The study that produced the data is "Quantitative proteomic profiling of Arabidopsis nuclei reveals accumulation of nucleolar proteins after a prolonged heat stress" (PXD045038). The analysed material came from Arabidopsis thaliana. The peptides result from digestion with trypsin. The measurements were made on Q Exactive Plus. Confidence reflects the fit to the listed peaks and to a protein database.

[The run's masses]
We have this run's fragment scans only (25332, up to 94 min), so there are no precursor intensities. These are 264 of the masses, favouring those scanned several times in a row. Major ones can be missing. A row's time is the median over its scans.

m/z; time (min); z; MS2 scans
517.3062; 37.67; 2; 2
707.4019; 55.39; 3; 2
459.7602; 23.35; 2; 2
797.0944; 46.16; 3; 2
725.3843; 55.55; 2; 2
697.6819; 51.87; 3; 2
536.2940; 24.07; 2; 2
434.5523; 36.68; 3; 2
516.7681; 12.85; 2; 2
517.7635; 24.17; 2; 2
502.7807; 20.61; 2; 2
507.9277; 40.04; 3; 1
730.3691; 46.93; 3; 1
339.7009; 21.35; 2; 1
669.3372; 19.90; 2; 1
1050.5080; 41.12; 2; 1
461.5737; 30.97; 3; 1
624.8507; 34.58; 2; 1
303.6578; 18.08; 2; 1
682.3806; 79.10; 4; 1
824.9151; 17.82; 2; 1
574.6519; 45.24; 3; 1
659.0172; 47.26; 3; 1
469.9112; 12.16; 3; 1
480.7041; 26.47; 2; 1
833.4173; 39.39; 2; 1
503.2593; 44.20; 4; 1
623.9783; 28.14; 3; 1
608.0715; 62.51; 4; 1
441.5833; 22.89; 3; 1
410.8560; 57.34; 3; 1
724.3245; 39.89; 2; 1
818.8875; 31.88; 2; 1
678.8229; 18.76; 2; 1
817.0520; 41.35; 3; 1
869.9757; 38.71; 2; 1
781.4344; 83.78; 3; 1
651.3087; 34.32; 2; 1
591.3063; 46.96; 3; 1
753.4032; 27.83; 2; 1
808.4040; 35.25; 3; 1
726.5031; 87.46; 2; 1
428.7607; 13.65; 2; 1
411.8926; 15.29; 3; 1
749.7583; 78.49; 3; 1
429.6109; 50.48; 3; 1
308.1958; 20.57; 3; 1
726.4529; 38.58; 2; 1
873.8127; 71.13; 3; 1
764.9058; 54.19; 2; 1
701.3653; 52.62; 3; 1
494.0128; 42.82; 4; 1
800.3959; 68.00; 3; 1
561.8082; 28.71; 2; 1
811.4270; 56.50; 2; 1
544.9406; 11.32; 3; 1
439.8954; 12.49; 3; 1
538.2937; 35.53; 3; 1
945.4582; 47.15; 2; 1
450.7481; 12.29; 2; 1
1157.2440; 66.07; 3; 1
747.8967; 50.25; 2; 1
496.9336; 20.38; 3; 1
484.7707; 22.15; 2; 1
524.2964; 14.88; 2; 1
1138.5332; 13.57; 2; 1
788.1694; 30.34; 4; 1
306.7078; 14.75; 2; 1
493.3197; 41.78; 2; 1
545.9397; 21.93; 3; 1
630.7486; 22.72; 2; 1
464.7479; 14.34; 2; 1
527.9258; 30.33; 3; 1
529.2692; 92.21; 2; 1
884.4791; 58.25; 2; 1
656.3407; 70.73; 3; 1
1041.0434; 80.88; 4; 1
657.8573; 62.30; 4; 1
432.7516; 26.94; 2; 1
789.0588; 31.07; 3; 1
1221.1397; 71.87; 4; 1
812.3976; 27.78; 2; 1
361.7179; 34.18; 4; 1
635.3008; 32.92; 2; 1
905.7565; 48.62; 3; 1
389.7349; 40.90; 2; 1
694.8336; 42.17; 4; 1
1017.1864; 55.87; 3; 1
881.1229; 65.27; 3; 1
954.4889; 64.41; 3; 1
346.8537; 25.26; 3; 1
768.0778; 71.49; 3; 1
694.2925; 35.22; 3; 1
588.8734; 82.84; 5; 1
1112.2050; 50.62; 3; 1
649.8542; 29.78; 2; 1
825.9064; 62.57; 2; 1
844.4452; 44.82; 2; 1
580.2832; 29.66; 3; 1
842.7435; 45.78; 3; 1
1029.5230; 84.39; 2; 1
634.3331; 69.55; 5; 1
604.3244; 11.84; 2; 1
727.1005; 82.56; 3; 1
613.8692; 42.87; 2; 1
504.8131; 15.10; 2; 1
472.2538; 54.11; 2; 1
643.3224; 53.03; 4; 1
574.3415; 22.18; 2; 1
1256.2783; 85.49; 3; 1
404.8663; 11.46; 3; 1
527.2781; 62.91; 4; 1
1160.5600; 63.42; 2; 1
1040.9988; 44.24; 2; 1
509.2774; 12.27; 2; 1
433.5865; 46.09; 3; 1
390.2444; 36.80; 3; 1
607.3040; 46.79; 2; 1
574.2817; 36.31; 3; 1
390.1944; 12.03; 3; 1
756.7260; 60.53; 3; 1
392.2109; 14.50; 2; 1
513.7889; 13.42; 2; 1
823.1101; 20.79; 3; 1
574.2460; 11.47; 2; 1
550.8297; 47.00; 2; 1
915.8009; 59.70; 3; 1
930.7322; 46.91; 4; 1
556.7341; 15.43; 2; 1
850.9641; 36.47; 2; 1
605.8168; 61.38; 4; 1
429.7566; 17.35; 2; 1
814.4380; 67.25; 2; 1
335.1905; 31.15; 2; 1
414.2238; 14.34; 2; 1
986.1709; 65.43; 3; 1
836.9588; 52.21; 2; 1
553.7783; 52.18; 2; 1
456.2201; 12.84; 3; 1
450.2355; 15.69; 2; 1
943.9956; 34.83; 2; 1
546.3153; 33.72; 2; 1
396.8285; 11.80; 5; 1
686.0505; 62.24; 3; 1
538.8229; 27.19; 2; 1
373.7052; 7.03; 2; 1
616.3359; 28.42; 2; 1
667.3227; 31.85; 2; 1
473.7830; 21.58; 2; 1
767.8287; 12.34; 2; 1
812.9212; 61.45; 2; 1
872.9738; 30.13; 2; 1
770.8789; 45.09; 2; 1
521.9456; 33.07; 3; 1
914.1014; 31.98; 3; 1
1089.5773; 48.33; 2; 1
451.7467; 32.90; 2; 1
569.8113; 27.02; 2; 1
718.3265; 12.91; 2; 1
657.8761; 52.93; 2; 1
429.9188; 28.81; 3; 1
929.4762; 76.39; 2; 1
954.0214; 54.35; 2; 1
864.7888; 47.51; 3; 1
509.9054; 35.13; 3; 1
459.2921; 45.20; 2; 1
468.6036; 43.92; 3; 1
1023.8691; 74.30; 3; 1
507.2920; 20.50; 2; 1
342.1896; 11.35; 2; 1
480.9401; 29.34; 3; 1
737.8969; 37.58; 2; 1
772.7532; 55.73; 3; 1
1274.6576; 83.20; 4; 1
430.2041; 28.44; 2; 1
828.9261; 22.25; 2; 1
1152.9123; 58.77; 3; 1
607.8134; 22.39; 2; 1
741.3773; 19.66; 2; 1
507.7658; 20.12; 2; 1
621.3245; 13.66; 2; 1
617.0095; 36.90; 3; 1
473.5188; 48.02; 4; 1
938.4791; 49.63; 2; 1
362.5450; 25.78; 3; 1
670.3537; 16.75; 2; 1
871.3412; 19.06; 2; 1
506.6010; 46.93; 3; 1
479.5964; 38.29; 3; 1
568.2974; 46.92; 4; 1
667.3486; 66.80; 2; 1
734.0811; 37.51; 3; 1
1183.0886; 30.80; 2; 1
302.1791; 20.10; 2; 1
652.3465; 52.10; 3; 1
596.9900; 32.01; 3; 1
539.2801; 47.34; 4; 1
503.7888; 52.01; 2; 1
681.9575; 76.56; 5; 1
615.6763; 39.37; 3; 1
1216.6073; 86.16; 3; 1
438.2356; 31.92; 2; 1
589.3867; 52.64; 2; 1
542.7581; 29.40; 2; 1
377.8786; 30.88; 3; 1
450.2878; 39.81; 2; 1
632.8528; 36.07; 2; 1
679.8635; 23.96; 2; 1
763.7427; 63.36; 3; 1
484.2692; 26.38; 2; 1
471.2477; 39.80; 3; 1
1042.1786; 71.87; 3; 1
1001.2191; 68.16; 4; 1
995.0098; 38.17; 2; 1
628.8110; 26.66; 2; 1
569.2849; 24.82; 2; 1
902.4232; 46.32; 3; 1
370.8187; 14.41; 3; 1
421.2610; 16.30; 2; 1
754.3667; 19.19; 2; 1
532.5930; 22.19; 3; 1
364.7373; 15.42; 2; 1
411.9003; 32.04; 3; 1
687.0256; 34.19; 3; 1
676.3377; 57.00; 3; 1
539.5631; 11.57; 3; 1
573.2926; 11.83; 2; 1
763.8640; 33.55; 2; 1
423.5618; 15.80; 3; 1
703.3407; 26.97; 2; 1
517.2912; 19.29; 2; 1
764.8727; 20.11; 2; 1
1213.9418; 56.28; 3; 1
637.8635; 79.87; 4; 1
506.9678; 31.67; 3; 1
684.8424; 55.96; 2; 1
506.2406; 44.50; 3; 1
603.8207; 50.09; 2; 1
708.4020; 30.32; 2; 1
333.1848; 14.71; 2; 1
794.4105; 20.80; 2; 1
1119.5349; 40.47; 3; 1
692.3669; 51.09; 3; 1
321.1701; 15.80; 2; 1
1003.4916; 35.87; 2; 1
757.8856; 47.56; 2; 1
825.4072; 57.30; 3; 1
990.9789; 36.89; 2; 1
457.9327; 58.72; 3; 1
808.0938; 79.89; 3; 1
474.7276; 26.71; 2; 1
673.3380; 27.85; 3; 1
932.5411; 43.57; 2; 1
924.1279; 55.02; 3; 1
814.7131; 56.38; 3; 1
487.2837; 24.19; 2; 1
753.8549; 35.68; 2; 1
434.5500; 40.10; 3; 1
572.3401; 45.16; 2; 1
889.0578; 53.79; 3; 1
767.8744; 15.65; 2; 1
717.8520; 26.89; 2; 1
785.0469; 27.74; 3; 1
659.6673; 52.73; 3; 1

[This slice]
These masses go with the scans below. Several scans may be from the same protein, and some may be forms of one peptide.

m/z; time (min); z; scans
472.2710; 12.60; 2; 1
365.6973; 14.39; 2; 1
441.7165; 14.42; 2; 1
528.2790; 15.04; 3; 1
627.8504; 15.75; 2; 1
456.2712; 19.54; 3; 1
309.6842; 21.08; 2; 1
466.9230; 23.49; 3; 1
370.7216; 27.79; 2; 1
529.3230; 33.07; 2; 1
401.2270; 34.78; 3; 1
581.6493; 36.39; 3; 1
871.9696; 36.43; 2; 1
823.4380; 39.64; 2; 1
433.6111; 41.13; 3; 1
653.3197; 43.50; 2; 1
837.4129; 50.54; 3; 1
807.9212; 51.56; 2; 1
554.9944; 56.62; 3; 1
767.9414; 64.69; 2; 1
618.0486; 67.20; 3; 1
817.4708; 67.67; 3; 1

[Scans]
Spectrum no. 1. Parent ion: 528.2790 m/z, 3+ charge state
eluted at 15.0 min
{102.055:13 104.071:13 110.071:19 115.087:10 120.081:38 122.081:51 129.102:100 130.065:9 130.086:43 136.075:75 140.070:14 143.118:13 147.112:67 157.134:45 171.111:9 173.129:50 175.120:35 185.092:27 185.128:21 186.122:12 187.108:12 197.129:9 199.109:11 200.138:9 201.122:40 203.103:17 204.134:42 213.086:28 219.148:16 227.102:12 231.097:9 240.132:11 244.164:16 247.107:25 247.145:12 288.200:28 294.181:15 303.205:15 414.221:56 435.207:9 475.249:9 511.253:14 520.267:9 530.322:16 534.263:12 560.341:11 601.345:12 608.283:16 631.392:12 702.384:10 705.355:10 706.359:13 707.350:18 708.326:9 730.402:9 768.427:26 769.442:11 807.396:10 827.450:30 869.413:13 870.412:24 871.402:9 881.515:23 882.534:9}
Candidate sequences: unknown

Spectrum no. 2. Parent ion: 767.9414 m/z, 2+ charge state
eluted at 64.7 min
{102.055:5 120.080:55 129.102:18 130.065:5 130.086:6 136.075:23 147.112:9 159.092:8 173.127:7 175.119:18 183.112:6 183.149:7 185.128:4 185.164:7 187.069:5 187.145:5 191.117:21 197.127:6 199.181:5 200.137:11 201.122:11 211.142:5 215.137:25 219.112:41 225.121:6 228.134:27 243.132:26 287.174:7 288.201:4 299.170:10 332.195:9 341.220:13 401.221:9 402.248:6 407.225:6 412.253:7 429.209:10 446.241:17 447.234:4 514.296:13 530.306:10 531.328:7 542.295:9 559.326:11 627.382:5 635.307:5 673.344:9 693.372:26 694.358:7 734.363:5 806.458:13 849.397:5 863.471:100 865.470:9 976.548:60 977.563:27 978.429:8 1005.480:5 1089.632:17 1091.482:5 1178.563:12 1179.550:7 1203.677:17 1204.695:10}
Candidate sequences:
1) FALNLLGLYQNIR [99%]
From: DUF7794 domain-containing protein (C24_LOCUS13725, A0A5S9XF67)
Labelled peaks:
- 120.080: F immonium
- 136.075: Y immonium
- 175.119: y1
- 185.128: int AL
- 191.117: a2
- 200.137: int LN-CO
- 219.112: b2
- 228.134: int LN
- 288.201: y2
- 299.170: int ALN
- 332.195: b3
- 341.220: int LNL
- 402.248: y3
- 412.253: int ALNL
- 429.209: b4-NH3
- 446.241: b4
- 530.306: y4
- 531.328: a5
- 542.295: b5-NH3
- 559.326: b5
- 693.372: y5
- 806.458: y6
- 863.471: y7
- 976.548: y8
- 1089.632: y9
- 1203.677: y10

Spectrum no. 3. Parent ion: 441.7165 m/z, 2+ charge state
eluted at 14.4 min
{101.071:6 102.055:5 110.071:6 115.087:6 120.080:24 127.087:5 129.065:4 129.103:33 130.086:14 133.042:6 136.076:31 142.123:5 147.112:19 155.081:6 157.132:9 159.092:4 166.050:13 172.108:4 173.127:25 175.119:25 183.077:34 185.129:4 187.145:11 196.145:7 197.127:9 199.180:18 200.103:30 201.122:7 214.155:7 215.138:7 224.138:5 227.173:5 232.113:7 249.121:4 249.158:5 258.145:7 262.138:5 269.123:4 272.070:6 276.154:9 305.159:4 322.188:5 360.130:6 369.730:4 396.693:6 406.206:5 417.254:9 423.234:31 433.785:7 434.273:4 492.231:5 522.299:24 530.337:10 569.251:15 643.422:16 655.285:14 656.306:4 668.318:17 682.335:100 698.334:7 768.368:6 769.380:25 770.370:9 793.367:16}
Candidate sequences: no peptide assigned

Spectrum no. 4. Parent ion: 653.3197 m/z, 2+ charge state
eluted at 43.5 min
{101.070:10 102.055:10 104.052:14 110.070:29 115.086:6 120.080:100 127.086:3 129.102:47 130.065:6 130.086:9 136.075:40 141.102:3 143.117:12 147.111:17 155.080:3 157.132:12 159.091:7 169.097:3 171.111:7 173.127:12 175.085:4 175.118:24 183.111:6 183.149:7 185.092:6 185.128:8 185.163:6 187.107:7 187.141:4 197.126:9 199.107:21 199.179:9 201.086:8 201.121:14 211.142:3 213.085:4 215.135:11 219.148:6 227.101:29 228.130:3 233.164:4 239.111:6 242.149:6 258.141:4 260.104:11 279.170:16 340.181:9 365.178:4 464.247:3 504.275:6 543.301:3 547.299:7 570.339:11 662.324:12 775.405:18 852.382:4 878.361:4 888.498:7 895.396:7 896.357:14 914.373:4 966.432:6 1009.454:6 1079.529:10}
Candidate sequences: unidentified

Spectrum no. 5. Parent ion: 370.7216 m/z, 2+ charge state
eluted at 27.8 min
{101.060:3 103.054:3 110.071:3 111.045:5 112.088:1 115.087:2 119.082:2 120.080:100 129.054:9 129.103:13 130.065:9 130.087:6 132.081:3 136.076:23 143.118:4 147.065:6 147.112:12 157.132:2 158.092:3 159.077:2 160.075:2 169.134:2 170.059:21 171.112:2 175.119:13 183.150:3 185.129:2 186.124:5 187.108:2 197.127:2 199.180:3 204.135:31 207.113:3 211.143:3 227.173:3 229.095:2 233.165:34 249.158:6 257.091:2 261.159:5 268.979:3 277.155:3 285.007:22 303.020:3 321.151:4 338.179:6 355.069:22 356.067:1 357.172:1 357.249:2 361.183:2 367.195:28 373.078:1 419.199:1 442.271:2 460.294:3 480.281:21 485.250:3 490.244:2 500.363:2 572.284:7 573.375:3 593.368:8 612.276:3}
Candidate sequences: unidentified

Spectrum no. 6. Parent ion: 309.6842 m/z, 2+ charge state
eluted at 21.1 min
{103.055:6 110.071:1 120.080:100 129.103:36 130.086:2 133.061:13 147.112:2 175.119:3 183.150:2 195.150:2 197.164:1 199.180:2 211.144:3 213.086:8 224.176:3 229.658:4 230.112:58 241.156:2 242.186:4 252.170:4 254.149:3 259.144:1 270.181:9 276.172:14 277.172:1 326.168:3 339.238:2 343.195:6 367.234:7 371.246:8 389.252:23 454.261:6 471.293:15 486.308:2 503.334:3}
Candidate sequences: no reliable match

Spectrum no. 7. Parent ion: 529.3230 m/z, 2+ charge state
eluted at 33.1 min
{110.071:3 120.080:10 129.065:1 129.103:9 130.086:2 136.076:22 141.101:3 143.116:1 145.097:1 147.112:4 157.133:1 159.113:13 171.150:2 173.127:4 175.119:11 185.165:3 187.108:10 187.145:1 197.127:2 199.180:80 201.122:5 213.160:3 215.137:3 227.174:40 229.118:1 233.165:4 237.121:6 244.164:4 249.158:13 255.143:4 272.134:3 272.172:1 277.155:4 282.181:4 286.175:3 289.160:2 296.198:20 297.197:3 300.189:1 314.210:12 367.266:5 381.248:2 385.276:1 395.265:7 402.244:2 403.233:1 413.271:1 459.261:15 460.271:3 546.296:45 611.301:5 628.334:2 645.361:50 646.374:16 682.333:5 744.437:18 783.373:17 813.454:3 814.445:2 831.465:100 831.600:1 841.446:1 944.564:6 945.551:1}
Candidate sequences:
1) LLSVVSGLNR [99%]
From: Plastid-lipid-associated protein 6, chloroplastic (PAP6, Q9LW57)
Labelled peaks:
- 159.113: int SV-CO
- 173.127: int LS-CO
- 175.119: y1
- 187.108: int SV
- 199.180: a2
- 201.122: int LS
- 227.174: b2
- 272.134: y2-NH3
- 282.181: int LSV-H2O
- 286.175: int SVV
- 289.160: y2
- 296.198: b3-H2O
- 300.189: int LSV
- 314.210: b3
- 385.276: a4
- 395.265: b4-H2O
- 402.244: y3
- 413.271: b4
- 459.261: y4
- 546.296: y5
- 628.334: y6-NH3
- 645.361: y6
- 744.437: y7
- 813.454: y8-H2O
- 814.445: y8-NH3
- 831.465: y8
- 944.564: y9

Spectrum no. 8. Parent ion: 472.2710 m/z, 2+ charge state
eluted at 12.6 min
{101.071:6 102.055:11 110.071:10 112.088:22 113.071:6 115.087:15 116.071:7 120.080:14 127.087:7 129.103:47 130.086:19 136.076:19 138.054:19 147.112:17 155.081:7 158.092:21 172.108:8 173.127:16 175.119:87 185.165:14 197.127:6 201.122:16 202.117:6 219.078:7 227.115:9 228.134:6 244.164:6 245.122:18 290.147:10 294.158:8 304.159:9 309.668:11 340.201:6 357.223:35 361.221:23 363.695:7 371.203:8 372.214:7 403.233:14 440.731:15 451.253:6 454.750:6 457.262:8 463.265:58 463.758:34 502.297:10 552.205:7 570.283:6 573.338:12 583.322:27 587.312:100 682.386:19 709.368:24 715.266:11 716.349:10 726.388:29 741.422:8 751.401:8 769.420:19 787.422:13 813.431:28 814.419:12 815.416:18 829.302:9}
Candidate sequences:
1) RSIPLDSR [90%]
From: Pentatricopeptide repeat-containing protein At4g26680, mitochondrial (At4g26680, Q9SZ10)
Labelled peaks:
- 112.088: R-NH3 immonium
- 158.092: y1-NH3
- 173.127: int SI-CO
- 175.119: y1
- 201.122: int SI
- 227.115: b2-NH3
- 245.122: y2-NH3
- 294.158: y5++
- 340.201: b3-NH3
- 357.223: b3
- 463.265: precursor-H2O++
- 463.758: precursor-NH3++
- 570.283: y5-NH3
- 587.312: y5
- 682.386: b6
- 741.422: a7
- 751.401: b7-H2O
- 769.420: b7
- 787.422: y7

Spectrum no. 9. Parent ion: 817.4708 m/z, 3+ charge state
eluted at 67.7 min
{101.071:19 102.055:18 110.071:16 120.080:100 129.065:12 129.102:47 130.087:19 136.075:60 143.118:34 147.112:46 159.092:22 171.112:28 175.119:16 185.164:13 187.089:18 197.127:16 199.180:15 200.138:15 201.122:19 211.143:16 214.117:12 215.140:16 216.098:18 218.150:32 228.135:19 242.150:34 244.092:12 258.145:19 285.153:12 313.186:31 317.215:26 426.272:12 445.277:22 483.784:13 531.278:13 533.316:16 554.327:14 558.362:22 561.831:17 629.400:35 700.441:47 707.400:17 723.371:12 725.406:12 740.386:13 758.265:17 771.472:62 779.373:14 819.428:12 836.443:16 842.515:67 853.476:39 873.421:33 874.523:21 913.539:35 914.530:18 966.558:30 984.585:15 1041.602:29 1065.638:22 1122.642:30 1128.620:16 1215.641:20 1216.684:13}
Candidate sequences:
1) QLALQEGLLVGISSGAAAAAAIQVAK [98%]
From: Cysteine synthase, chloroplastic/chromoplastic (OASB, P47999)
Labelled peaks:
- 101.071: a1
- 102.055: E immonium
- 129.065: int GA
- 129.102: y1-H2O
- 130.087: y1-NH3
- 143.118: int GL-CO
- 147.112: y1
- 171.112: int GL
- 200.138: y2-H2O
- 201.122: y2-NH3
- 214.117: int AAA
- 216.098: int SGA
- 218.150: y2
- 228.135: int QV
- 242.150: b2
- 258.145: int GIS
- 285.153: int AAAA
- 313.186: b3
- 317.215: y3
- 426.272: b4
- 445.277: y4
- 554.327: b5
- 558.362: y5
- 629.400: y6
- 700.441: y7
- 723.371: b7-NH3
- 740.386: b7
- 771.472: y8
- 836.443: b8-NH3
- 842.515: y9
- 853.476: b8
- 913.539: y10
- 966.558: b9
- 984.585: y11
- 1041.602: y12
- 1065.638: b10
- 1122.642: b11
- 1128.620: y13

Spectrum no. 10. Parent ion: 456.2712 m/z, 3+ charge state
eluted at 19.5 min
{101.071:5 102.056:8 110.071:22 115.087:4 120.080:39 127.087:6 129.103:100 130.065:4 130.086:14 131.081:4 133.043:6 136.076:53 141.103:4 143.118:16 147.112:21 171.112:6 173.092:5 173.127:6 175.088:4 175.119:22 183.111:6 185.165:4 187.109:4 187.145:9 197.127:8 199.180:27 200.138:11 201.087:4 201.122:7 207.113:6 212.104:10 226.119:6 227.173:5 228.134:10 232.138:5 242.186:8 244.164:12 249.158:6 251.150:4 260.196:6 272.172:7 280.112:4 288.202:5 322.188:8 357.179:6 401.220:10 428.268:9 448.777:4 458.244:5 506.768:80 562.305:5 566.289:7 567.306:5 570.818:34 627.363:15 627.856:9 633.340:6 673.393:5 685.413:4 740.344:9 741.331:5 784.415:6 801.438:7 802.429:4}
Candidate sequences:
1) ILKPNPFERPR [99%]
From: DUF7794 domain-containing protein (C24_LOCUS13725, A0A5S9XF67)
Labelled peaks:
- 102.056: E immonium
- 120.080: F immonium
- 175.119: y1
- 199.180: a2
- 227.173: b2
- 272.172: y2
- 401.220: y6++
- 428.268: y3
- 458.244: y7++
- 506.768: y8++
- 562.305: y9-NH3++
- 570.818: y9++
- 627.363: y10++
- 784.415: y6-NH3
- 801.438: y6

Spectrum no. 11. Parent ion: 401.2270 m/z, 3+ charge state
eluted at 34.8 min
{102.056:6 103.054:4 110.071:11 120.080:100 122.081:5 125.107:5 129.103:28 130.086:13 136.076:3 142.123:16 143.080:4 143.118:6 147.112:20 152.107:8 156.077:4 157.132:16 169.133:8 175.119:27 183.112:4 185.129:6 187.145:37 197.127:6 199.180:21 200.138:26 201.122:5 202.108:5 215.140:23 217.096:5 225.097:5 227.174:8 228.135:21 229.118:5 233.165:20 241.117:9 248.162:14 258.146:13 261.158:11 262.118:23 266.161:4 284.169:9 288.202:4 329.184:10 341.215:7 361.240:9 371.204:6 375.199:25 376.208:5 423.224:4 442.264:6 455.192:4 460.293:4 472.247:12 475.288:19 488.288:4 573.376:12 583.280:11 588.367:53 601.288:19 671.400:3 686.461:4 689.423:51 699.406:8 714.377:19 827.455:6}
Candidate sequences:
1) LFNLLETSHK [99%]
From: DUF7794 domain-containing protein (C24_LOCUS13725, A0A5S9XF67)
Labelled peaks:
- 102.056: E immonium
- 110.071: H immonium
- 120.080: F immonium
- 129.103: y1-H2O
- 130.086: y1-NH3
- 147.112: y1
- 233.165: a2
- 261.158: b2
- 266.161: y2-H2O
- 284.169: y2
- 341.215: int NLL
- 371.204: y3
- 375.199: b3
- 472.247: y4
- 488.288: b4
- 583.280: y5-H2O
- 601.288: y5
- 714.377: y6
- 827.455: y7

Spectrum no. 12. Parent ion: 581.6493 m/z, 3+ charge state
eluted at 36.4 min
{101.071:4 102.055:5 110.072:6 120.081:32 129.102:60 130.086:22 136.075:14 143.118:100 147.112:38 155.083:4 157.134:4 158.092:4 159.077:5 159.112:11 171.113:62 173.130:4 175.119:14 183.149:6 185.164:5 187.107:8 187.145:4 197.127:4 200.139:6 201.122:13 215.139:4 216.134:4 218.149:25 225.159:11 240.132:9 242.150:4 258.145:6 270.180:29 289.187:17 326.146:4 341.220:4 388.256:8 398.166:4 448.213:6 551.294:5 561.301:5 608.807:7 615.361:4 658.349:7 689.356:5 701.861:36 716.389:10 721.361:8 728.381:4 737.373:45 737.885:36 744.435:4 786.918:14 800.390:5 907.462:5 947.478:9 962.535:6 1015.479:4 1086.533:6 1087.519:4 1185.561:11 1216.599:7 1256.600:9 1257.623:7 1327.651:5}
Candidate sequences:
1) GLVASVDDLERAEVAAK [99%]
From: Plastid-lipid-associated protein 6, chloroplastic (PAP6, Q9LW57)
Labelled peaks:
- 102.055: E immonium
- 129.102: y1-H2O
- 130.086: y1-NH3
- 143.118: a2
- 147.112: y1
- 159.077: int AS
- 159.112: int SV-CO
- 171.113: b2
- 187.107: int SV
- 200.139: y2-H2O
- 201.122: y2-NH3
- 218.149: y2
- 240.132: int VAS-H2O
- 242.150: int VAA
- 258.145: int VAS
- 270.180: b3
- 289.187: y3
- 341.220: b4
- 388.256: y4
- 551.294: y10++
- 608.807: y11++
- 658.349: y12++
- 701.861: y13++
- 728.381: y14-H2O++
- 737.373: y14++
- 744.435: y7
- 786.918: y15++
- 1216.599: y11

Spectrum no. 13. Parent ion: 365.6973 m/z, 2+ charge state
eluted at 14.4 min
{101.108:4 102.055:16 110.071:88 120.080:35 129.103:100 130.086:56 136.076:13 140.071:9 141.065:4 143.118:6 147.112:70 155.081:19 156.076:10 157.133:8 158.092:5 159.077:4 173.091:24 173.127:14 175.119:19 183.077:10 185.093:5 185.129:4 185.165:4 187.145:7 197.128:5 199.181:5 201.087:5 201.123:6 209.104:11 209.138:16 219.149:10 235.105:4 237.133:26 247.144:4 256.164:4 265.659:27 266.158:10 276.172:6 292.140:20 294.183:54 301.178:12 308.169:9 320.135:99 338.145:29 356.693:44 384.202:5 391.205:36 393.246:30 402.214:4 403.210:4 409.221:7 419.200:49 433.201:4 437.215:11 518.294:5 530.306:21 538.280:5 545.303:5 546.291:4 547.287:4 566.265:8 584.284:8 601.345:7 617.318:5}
Candidate sequences: no confident match

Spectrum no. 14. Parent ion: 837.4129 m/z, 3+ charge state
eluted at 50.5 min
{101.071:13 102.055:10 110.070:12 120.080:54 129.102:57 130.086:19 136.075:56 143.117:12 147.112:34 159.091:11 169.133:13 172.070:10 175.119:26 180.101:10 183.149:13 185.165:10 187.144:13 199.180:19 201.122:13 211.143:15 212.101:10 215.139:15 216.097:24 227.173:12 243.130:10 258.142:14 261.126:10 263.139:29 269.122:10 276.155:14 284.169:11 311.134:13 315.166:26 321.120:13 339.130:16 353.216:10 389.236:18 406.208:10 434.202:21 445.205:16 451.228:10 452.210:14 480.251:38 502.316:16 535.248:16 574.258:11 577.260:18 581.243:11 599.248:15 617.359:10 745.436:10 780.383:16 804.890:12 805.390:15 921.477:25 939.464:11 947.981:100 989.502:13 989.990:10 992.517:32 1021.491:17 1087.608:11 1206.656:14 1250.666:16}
Candidate sequences:
1) NGPSLM(ox)PGGSFQAYDNIKDILEK [99%]
From: 6-phosphogluconate dehydrogenase, decarboxylating 1, chloroplastic (PGD1, Q9SH69)
Labelled peaks:
- 101.071: Q immonium
- 102.055: E immonium
- 120.080: F immonium
- 129.102: y1-H2O
- 130.086: y1-NH3
- 136.075: Y immonium
- 147.112: y1
- 172.070: b2
- 199.180: int IL-CO
- 201.122: int SL
- 212.101: int PGG
- 227.173: int IL
- 258.142: y2-H2O
- 261.126: int LM(ox)
- 269.122: b3
- 276.155: y2
- 339.130: b4-NH3
- 389.236: y3
- 434.202: int SFQA
- 445.205: int PSLM(ox)
- 451.228: b5-H2O
- 452.210: b5-NH3
- 502.316: y4
- 574.258: int PGGSFQ
- 599.248: b6-NH3
- 617.359: y5
- 745.436: y6
- 780.383: y21+++
- 939.464: y17-NH3++
- 947.981: y17++
- 1021.491: y18++
- 1087.608: y9
- 1250.666: y10

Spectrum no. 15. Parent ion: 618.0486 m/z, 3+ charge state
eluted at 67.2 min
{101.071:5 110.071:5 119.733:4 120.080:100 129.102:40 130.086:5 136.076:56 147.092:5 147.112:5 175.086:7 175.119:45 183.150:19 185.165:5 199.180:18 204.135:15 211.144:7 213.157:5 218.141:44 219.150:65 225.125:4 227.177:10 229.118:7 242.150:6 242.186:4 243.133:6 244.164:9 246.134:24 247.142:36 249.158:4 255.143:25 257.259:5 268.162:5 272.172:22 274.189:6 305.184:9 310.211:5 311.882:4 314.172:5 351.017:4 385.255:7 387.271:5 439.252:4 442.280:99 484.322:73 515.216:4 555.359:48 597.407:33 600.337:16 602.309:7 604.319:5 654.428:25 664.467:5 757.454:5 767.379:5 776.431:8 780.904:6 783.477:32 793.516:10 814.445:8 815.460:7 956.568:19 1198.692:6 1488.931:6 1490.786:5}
Candidate sequences:
1) IIKPLVEYLEVLGIPR [99%]
From: Transcription termination factor MTERF4, chloroplastic (MTERF4, Q9ZT96)
Labelled peaks:
- 136.076: Y immonium
- 175.119: y1
- 199.180: a2
- 227.177: b2
- 255.143: y2-NH3
- 272.172: y2
- 310.211: int PLV
- 385.255: y3
- 439.252: int PLVE
- 442.280: y4
- 555.359: y5
- 654.428: y6
- 664.467: b6
- 783.477: y7
- 793.516: b7
- 956.568: b8
- 1198.692: b10

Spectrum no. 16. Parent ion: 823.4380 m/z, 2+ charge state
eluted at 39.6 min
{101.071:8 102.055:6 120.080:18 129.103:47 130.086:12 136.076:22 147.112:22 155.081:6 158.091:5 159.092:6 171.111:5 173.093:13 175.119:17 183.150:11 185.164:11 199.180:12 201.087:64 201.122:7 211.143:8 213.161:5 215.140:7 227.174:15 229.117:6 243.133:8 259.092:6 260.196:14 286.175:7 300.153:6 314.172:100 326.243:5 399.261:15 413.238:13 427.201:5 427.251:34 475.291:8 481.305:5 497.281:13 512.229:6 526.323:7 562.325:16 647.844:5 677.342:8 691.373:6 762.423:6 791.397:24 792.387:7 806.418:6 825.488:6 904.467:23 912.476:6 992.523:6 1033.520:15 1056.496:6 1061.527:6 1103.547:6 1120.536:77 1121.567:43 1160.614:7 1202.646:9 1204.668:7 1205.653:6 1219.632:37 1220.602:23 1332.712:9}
Candidate sequences:
1) AELLVSELNDSSQLK [99%]
From: hypothetical protein (AT9943_LOCUS15448, A0A7G2EWV0)
Labelled peaks:
- 101.071: Q immonium
- 102.055: E immonium
- 129.103: y1-H2O
- 130.086: y1-NH3
- 147.112: y1
- 173.093: a2
- 185.164: int LV-CO
- 199.180: int LL-CO
- 201.087: b2
- 213.161: int LV
- 215.140: int EL-CO
- 227.174: int LL
- 243.133: int EL
- 260.196: y2
- 286.175: a3
- 314.172: b3
- 326.243: int LLV
- 399.261: a4
- 427.251: b4
- 475.291: y4
- 526.323: b5
- 562.325: y5
- 677.342: y6
- 791.397: y7
- 904.467: y8
- 1033.520: y9
- 1120.536: y10
- 1219.632: y11
- 1332.712: y12

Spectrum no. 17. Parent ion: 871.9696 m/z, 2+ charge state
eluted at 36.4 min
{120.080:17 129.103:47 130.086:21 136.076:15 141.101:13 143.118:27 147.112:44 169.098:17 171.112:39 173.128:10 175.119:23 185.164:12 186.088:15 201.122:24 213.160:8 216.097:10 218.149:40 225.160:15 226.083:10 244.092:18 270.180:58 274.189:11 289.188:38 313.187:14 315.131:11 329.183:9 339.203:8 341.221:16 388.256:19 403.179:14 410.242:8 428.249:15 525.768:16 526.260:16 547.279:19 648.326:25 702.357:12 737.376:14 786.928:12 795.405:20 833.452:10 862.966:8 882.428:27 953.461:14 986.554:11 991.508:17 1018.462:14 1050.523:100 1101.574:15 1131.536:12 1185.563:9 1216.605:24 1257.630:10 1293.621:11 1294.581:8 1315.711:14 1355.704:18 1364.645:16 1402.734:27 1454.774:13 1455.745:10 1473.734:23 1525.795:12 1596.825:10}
The same neutral mass as scan 12, at another charge and at about the same time. The peaks in common include that scan's b4, y1, y2, y3, y4, y11, y14++ and y15++.
Candidate sequences:
1) GLVASVDDLERAEVAAK [99%]
From: Plastid-lipid-associated protein 6, chloroplastic (PAP6, Q9LW57)
Labelled peaks:
- 129.103: y1-H2O
- 130.086: y1-NH3
- 143.118: a2
- 147.112: y1
- 171.112: b2
- 185.164: int LV-CO
- 201.122: y2-NH3
- 213.160: int LV
- 218.149: y2
- 270.180: b3
- 289.188: y3
- 341.221: b4
- 388.256: y4
- 410.242: b5-H2O
- 428.249: b5
- 737.376: y14++
- 786.928: y15++
- 862.966: precursor-H2O++
- 986.554: y9
- 1101.574: y10
- 1216.605: y11
- 1315.711: y12
- 1355.704: b13
- 1402.734: y13
- 1454.774: b14
- 1455.745: y14-H2O
- 1473.734: y14
- 1525.795: b15
- 1596.825: b16

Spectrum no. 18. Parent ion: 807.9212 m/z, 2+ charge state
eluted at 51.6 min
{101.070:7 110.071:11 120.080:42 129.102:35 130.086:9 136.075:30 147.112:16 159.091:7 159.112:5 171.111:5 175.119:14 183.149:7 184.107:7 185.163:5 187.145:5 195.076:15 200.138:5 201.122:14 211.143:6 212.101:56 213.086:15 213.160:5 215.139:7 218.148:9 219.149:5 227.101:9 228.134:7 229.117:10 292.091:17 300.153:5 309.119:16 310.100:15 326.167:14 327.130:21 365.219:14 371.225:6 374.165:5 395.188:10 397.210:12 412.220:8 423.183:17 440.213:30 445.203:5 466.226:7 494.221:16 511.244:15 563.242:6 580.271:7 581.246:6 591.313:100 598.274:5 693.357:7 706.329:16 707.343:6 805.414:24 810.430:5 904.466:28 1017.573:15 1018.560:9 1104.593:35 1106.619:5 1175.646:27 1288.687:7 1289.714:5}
Candidate sequences:
1) NPDLASLVVDPEFAK [99%]
From: 6-phosphogluconate dehydrogenase, decarboxylating 1, chloroplastic (PGD1, Q9SH69)
Labelled peaks:
- 120.080: F immonium
- 129.102: y1-H2O
- 130.086: y1-NH3
- 147.112: y1
- 184.107: a2
- 185.163: int LV-CO
- 195.076: b2-NH3
- 200.138: y2-H2O
- 201.122: y2-NH3
- 212.101: b2
- 213.086: int PD
- 213.160: int LV
- 218.148: y2
- 227.101: int PE
- 229.117: int DL
- 300.153: int DLA
- 309.119: b3-H2O
- 310.100: b3-NH3
- 326.167: int PDL
- 327.130: b3
- 365.219: y3
- 371.225: int ASLV
- 397.210: int PDLA
- 412.220: a4
- 423.183: b4-NH3
- 440.213: b4
- 445.203: int PEFA
- 494.221: b5-NH3
- 511.244: b5
- 580.271: b6-H2O
- 581.246: b6-NH3
- 591.313: y5
- 598.274: b6
- 693.357: b7-H2O
- 706.329: y6
- 805.414: y7
- 810.430: b8
- 904.466: y8
- 1017.573: y9
- 1104.593: y10
- 1175.646: y11

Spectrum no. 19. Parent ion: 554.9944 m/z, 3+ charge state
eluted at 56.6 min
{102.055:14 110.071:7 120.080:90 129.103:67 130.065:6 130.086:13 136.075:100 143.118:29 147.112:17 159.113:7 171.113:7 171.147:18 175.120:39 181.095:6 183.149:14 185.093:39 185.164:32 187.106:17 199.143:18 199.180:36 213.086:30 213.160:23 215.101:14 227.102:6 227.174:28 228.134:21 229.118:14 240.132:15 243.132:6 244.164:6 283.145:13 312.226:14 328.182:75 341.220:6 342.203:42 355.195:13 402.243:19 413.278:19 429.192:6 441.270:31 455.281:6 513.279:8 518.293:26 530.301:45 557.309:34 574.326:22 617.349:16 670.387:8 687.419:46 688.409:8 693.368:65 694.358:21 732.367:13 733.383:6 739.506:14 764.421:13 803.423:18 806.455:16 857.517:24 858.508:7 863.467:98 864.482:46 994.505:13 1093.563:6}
Against scan 2, this peptide measures about 128.09 Da heavier. The peaks in common include scan 2's y1, y3, y4, y5, y6 and y7. Moved by the same mass: that scan's b4 to 574.326 (b5 here), b5 to 687.419 (b6 here).
Candidate sequences:
1) KFALNLLGLYQNIR [99%]
From: DUF7794 domain-containing protein (C24_LOCUS13725, A0A5S9XF67)
Labelled peaks:
- 120.080: F immonium
- 136.075: Y immonium
- 175.120: y1
- 402.243: y3
- 513.279: y4-NH3
- 530.301: y4
- 557.309: b5-NH3
- 574.326: b5
- 670.387: b6-NH3
- 687.419: b6
- 693.368: y5
- 806.455: y6
- 857.517: b8
- 863.467: y7

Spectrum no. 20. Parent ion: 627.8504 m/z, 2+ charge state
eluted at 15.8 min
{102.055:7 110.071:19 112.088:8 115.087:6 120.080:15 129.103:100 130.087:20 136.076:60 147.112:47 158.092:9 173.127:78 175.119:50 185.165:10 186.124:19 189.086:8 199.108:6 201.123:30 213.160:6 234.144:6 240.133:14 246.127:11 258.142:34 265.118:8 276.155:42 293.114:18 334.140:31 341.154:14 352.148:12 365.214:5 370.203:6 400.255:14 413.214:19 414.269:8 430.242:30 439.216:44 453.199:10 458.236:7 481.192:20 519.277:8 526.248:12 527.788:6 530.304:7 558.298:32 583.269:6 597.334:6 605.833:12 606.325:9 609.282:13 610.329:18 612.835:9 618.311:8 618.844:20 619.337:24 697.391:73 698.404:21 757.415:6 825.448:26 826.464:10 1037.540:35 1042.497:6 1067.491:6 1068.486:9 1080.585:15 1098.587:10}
Candidate sequences:
1) SLGGSRPGLPTGR [90%]
From: Plastid-lipid-associated protein 6, chloroplastic (PAP6, Q9LW57)
Labelled peaks:
- 112.088: R-NH3 immonium
- 158.092: y1-NH3
- 173.127: a2
- 175.119: y1
- 201.123: b2
- 240.133: b3-H2O
- 258.142: b3
- 413.214: y4-NH3
- 430.242: y4
- 519.277: y11-NH3++
- 527.788: y11++
- 530.304: a6
- 558.298: b6
- 618.844: precursor-H2O++
- 619.337: precursor-NH3++
- 697.391: y7
- 825.448: b9
- 1037.540: y11-NH3
- 1080.585: b12

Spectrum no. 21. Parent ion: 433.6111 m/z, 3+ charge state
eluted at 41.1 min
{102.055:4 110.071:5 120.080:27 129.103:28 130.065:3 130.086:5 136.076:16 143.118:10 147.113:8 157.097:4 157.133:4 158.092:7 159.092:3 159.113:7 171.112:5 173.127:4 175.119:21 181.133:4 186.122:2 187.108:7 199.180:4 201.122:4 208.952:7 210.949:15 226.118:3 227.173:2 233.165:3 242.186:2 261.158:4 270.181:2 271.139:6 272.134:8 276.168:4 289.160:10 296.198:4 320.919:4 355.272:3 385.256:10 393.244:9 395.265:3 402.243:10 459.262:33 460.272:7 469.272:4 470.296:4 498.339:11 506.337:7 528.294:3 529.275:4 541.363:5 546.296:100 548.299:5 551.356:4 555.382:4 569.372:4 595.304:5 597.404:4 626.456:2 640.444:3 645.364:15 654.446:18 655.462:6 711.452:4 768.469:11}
Compared with scan 7, the neutral mass is about 241.18 Da heavier. Shared peaks include that scan's y1, y2, y3, y4, y5 and y6. Moved by the same mass: scan 7's b3 to 555.382 (b5 here), b4 to 654.446 (b6 here).
Candidate sequences:
1) LKLLSVVSGLNR [99%]
From: Plastid-lipid-associated protein 6, chloroplastic (PAP6, Q9LW57)
Labelled peaks:
- 143.118: int GL-CO
- 158.092: y1-NH3
- 159.113: int SV-CO
- 171.112: int GL
- 173.127: int LS-CO
- 175.119: y1
- 187.108: int SV
- 199.180: int LL-CO
- 201.122: int LS
- 227.173: int LL
- 242.186: b2
- 272.134: y2-NH3
- 289.160: y2
- 355.272: b3
- 402.243: y3
- 459.262: y4
- 528.294: y5-H2O
- 529.275: y5-NH3
- 546.296: y5
- 555.382: b5
- 626.456: a6
- 645.364: y6
- 654.446: b6

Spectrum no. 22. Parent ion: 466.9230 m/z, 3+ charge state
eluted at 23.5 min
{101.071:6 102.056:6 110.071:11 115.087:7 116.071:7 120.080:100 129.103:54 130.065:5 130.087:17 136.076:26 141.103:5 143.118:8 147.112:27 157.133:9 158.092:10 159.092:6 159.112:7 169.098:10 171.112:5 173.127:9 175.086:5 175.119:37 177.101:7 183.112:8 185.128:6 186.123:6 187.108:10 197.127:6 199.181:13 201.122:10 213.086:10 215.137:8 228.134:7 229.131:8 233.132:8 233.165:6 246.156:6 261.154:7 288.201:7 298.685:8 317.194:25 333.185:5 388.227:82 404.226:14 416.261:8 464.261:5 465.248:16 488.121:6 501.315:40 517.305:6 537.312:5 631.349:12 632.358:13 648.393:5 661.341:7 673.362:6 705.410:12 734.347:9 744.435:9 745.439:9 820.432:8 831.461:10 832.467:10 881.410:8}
Candidate sequences:
1) QGKPAPDGFLAAAR [99%]
From: (DL)-glycerol-3-phosphatase 2 (GPP2, Q8VZP1)
Labelled peaks:
- 101.071: a1
- 120.080: F immonium
- 141.103: int PA-CO
- 157.133: int LA-CO
- 158.092: a2
- 169.098: int PA
- 175.119: y1
- 185.128: int LA
- 186.123: int GK
- 213.086: int PD
- 229.131: y2-NH3
- 246.156: y2
- 317.194: y3
- 388.227: y4
- 464.261: b5-H2O
- 465.248: b5-NH3
- 501.315: y5
- 705.410: y7
- 734.347: b8-NH3
- 820.432: y8
- 881.410: b9-NH3

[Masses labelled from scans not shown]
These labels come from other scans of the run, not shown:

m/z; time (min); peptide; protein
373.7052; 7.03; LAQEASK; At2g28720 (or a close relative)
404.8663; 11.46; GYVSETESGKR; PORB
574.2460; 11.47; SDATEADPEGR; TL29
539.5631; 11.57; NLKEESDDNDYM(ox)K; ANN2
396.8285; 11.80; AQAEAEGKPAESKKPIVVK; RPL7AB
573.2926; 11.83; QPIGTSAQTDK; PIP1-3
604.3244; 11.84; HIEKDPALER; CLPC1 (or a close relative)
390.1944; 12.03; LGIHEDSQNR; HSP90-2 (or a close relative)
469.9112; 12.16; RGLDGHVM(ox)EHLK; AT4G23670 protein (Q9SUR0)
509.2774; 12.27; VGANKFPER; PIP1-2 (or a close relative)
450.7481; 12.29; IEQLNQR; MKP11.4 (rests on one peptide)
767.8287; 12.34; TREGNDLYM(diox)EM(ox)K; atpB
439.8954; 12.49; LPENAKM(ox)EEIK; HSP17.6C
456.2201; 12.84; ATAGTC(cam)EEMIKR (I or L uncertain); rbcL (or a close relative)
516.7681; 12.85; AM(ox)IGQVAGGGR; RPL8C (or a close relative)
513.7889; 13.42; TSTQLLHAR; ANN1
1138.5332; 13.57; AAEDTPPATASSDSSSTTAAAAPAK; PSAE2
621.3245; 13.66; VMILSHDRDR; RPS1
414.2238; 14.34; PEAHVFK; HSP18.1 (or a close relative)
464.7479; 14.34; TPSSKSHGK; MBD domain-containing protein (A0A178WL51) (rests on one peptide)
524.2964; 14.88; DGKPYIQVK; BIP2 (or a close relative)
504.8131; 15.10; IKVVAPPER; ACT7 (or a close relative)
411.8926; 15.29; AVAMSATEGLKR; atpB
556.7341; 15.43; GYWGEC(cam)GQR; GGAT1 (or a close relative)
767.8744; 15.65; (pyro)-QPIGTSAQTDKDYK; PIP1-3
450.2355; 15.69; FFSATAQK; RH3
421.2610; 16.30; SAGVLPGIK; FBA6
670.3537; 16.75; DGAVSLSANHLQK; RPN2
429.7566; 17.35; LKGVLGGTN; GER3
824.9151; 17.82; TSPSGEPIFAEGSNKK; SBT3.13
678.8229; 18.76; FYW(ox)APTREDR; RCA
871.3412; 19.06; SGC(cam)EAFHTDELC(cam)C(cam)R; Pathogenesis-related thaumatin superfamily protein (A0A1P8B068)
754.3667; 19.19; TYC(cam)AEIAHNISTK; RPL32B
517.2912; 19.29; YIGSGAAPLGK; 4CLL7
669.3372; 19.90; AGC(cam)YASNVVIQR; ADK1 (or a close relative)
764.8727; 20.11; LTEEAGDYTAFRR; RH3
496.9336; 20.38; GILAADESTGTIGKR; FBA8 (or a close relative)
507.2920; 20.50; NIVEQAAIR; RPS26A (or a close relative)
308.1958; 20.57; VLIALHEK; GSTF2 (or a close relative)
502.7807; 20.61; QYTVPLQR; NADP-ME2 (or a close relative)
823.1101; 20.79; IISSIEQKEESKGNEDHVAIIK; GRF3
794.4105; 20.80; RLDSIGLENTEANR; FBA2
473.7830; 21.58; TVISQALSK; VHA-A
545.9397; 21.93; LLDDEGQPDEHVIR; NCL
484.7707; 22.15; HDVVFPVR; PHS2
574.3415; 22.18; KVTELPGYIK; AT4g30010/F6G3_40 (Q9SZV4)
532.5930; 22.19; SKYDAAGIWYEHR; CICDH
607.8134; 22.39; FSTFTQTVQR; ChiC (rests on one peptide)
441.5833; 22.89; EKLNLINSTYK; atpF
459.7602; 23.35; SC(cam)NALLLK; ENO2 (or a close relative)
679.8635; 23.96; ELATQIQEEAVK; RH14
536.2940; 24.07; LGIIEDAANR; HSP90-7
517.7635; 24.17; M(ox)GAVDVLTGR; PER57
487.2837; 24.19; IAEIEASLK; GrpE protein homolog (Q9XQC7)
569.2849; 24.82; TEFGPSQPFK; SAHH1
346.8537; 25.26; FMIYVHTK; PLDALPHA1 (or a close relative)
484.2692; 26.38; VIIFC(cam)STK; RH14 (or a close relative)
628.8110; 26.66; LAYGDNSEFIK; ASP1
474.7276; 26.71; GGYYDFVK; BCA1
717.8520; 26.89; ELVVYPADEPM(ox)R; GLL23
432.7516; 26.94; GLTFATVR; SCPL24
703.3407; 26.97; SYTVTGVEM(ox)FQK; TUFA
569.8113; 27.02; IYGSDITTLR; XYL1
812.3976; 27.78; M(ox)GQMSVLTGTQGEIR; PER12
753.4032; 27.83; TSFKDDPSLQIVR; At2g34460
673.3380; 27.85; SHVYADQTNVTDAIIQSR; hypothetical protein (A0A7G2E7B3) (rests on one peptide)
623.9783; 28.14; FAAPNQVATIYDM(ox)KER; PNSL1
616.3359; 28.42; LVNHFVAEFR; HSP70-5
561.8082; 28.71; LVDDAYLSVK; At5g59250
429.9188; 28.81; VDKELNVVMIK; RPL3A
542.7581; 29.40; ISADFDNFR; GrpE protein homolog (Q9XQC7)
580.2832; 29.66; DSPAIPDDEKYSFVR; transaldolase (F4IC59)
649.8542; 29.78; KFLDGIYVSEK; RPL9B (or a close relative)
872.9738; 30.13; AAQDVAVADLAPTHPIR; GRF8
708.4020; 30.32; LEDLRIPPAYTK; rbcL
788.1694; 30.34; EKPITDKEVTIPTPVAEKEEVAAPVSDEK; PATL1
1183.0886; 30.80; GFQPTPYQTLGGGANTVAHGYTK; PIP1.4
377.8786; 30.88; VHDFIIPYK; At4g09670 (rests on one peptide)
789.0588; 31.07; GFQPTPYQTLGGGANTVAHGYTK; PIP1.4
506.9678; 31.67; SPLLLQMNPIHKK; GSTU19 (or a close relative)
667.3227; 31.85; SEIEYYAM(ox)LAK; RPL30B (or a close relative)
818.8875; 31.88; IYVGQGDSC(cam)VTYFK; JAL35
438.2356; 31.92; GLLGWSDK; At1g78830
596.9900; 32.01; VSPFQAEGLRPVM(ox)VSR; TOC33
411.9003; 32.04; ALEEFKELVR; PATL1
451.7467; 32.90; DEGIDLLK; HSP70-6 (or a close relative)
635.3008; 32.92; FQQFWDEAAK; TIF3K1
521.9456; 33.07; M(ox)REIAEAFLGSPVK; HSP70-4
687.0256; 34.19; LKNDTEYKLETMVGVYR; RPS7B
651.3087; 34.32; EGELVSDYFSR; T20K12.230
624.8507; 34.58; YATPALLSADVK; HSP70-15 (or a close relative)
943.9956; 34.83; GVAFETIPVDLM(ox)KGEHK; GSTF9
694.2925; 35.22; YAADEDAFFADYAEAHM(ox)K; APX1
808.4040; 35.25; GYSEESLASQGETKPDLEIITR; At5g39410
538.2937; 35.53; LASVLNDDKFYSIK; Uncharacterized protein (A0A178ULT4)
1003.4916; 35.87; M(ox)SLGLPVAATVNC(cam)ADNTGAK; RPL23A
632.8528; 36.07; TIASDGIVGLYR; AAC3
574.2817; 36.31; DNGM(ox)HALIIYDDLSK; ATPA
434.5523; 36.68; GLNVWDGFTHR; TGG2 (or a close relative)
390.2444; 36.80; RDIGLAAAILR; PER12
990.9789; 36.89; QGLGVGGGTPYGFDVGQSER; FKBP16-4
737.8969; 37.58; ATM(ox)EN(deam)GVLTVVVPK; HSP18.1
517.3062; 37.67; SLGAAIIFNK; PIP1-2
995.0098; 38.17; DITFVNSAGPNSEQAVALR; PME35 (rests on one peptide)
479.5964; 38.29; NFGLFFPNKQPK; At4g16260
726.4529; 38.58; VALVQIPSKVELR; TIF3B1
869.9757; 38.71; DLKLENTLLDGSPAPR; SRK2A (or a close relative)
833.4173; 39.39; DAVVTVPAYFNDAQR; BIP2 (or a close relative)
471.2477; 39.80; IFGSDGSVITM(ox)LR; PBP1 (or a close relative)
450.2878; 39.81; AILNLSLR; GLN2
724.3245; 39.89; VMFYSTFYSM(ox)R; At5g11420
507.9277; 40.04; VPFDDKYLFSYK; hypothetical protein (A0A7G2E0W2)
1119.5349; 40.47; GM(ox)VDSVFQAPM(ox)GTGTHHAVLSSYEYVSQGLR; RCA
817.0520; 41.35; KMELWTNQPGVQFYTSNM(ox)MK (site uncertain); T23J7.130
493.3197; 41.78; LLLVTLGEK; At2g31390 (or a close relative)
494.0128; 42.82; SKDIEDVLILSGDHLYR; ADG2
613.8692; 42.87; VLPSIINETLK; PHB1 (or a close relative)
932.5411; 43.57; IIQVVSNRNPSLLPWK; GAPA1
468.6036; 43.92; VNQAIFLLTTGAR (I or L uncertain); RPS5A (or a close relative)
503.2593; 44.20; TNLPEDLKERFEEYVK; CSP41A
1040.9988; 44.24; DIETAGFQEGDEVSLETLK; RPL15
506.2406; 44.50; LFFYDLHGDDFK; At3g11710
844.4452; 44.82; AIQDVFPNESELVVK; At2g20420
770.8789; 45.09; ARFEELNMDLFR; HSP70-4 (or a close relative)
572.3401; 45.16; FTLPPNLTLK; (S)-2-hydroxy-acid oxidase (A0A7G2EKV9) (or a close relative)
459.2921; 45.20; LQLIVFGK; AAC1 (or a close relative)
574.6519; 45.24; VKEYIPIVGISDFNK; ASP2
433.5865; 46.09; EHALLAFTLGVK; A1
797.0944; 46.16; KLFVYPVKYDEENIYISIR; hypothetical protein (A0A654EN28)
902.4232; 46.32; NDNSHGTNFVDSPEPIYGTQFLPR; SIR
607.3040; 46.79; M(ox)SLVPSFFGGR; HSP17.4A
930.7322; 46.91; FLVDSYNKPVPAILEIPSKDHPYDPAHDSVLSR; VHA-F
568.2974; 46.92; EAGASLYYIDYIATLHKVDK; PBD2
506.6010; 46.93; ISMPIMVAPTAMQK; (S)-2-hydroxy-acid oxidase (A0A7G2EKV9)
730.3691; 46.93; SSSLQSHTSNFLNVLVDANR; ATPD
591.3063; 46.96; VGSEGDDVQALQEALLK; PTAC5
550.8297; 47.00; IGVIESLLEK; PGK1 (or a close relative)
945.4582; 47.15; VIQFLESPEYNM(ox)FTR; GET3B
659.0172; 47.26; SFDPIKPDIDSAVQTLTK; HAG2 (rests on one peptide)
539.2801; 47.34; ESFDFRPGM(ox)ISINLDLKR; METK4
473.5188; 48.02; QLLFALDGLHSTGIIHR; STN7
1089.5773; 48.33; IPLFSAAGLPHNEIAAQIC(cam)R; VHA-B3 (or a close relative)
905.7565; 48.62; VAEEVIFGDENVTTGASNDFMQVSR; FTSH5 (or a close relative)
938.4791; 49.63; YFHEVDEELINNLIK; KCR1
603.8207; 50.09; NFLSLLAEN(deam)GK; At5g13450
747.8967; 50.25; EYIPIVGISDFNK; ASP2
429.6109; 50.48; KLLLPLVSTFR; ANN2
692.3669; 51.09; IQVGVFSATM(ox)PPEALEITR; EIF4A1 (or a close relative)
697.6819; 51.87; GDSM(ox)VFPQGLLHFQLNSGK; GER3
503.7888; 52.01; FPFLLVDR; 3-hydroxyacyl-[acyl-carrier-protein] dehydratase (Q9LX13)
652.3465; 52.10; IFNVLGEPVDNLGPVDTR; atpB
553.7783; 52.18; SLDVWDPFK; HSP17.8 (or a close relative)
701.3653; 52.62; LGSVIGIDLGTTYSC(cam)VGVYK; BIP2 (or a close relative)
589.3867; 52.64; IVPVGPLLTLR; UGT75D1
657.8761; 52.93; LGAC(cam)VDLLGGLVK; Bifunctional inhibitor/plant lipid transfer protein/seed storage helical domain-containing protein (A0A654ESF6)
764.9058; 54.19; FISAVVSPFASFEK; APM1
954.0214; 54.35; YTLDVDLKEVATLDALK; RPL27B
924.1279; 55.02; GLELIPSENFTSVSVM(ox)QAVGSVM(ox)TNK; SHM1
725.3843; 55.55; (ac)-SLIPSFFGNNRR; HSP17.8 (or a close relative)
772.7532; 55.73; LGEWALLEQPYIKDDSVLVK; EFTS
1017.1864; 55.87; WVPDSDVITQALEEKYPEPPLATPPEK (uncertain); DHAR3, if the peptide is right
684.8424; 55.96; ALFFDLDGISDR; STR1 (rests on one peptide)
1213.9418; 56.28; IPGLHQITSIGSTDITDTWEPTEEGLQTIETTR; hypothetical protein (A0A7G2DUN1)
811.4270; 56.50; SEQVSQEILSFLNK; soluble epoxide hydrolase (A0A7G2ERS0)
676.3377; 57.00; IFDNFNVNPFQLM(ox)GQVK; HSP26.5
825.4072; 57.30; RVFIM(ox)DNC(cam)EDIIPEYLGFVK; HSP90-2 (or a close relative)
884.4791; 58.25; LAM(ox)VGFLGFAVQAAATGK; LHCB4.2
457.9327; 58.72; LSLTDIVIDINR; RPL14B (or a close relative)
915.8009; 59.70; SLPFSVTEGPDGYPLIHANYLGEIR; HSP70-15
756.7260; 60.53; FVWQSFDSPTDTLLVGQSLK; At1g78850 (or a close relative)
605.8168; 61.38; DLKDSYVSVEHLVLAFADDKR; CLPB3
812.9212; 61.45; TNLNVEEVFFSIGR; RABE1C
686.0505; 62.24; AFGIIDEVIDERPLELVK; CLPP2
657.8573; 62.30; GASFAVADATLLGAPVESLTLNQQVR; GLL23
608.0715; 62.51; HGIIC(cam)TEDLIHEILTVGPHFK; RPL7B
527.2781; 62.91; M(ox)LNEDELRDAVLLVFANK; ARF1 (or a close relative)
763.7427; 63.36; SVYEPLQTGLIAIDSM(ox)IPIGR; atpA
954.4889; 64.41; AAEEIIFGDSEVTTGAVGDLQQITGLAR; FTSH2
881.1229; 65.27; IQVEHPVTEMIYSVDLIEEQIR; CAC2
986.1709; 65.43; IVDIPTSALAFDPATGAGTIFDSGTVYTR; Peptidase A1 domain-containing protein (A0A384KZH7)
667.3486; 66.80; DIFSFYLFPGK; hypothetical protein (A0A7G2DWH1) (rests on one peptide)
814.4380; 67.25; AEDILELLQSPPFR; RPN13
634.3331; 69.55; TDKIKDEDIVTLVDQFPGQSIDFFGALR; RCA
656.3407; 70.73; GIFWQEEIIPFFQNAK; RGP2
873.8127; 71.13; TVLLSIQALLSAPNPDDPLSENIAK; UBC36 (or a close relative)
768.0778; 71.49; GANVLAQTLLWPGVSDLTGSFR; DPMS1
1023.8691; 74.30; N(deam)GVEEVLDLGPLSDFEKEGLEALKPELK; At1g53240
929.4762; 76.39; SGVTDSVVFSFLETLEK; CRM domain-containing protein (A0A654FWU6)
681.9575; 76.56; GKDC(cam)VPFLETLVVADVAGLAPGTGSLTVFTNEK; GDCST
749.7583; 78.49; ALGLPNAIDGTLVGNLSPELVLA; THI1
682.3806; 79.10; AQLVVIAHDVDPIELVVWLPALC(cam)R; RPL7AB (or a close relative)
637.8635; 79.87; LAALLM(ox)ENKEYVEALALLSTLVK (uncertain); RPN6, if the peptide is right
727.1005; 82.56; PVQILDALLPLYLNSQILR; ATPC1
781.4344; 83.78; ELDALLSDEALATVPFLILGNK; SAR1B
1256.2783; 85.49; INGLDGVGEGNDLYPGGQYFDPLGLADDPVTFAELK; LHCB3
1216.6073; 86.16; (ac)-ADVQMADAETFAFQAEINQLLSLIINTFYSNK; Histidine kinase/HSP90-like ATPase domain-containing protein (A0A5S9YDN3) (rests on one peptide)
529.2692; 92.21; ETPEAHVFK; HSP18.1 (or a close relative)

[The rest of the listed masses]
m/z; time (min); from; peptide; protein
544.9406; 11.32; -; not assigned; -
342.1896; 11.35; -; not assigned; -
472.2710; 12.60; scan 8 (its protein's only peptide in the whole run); RSIPLDSR; At4g26680 (rests on one peptide)
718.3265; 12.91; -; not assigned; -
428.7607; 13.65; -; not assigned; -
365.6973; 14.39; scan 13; not assigned; -
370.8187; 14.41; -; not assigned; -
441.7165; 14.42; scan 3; not assigned; -
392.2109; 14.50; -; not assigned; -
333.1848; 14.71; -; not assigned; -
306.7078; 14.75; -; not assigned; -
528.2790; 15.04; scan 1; not assigned; -
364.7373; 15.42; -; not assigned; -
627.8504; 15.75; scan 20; SLGGSRPGLPTGR; PAP6
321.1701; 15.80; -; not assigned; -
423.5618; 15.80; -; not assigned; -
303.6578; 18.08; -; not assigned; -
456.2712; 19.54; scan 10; ILKPNPFERPR; DUF7794 domain-containing protein (A0A5S9XF67)
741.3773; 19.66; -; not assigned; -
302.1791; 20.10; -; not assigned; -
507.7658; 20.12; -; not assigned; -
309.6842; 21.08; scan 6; not assigned; -
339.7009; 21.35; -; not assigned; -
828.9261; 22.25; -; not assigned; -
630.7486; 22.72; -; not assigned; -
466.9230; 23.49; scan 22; QGKPAPDGFLAAAR; GPP2
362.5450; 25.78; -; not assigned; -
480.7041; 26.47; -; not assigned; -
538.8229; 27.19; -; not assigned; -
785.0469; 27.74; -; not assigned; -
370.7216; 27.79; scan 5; not assigned; -
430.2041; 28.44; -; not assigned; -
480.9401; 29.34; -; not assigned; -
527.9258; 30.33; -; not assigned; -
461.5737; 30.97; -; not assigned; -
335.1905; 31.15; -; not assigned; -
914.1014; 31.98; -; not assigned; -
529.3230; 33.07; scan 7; LLSVVSGLNR; PAP6
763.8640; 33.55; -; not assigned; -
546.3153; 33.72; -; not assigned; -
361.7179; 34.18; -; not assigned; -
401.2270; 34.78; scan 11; LFNLLETSHK; DUF7794 domain-containing protein (A0A5S9XF67)
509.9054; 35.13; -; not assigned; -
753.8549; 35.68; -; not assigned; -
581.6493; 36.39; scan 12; GLVASVDDLERAEVAAK; PAP6
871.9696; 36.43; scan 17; GLVASVDDLERAEVAAK; PAP6
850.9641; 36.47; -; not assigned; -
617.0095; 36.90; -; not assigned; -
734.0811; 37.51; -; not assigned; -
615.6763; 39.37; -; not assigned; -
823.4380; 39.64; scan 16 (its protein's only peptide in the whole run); AELLVSELNDSSQLK; hypothetical protein (A0A7G2EWV0) (rests on one peptide)
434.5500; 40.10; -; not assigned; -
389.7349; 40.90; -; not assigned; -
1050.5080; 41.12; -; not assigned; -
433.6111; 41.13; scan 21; LKLLSVVSGLNR; PAP6
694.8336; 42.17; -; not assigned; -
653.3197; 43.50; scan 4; not assigned; -
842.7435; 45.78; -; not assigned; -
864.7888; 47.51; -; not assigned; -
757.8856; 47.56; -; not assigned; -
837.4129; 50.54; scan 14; NGPSLM(ox)PGGSFQAYDNIKDILEK; PGD1
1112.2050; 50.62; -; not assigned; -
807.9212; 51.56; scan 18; NPDLASLVVDPEFAK; PGD1
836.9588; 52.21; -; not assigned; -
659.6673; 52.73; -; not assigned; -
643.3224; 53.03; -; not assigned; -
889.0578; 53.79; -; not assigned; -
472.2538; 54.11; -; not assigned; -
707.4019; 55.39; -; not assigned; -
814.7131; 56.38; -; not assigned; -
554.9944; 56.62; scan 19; KFALNLLGLYQNIR; DUF7794 domain-containing protein (A0A5S9XF67)
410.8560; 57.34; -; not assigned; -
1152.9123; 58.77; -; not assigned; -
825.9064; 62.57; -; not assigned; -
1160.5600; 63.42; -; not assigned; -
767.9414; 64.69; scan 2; FALNLLGLYQNIR; DUF7794 domain-containing protein (A0A5S9XF67)
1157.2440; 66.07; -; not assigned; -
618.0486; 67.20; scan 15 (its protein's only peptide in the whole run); IIKPLVEYLEVLGIPR; MTERF4 (rests on one peptide)
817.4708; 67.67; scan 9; QLALQEGLLVGISSGAAAAAAIQVAK; OASB
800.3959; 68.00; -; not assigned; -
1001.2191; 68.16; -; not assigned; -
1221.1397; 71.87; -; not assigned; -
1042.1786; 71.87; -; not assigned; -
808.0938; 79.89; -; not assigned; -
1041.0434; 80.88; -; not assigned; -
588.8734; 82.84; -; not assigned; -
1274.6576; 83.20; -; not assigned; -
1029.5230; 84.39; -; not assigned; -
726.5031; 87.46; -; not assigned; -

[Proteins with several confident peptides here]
- Scans 2, 10, 11 and 19: 4 peptides of DUF7794 domain-containing protein (C24_LOCUS13725, A0A5S9XF67). These scans cover residues 79-89, 197-210 and 263-272 of its 414 residues.
- Scans 7, 12, 17, 20 and 21: 4 peptides of Plastid-lipid-associated protein 6, chloroplastic (PAP6, Q9LW57). These scans cover residues 89-117 and 151-163 of its 284 residues.
- Scans 14 and 18: 2 peptides of 6-phosphogluconate dehydrogenase, decarboxylating 1, chloroplastic (PGD1, Q9SH69). These scans cover residues 142-164 and 394-408 of its 487 residues.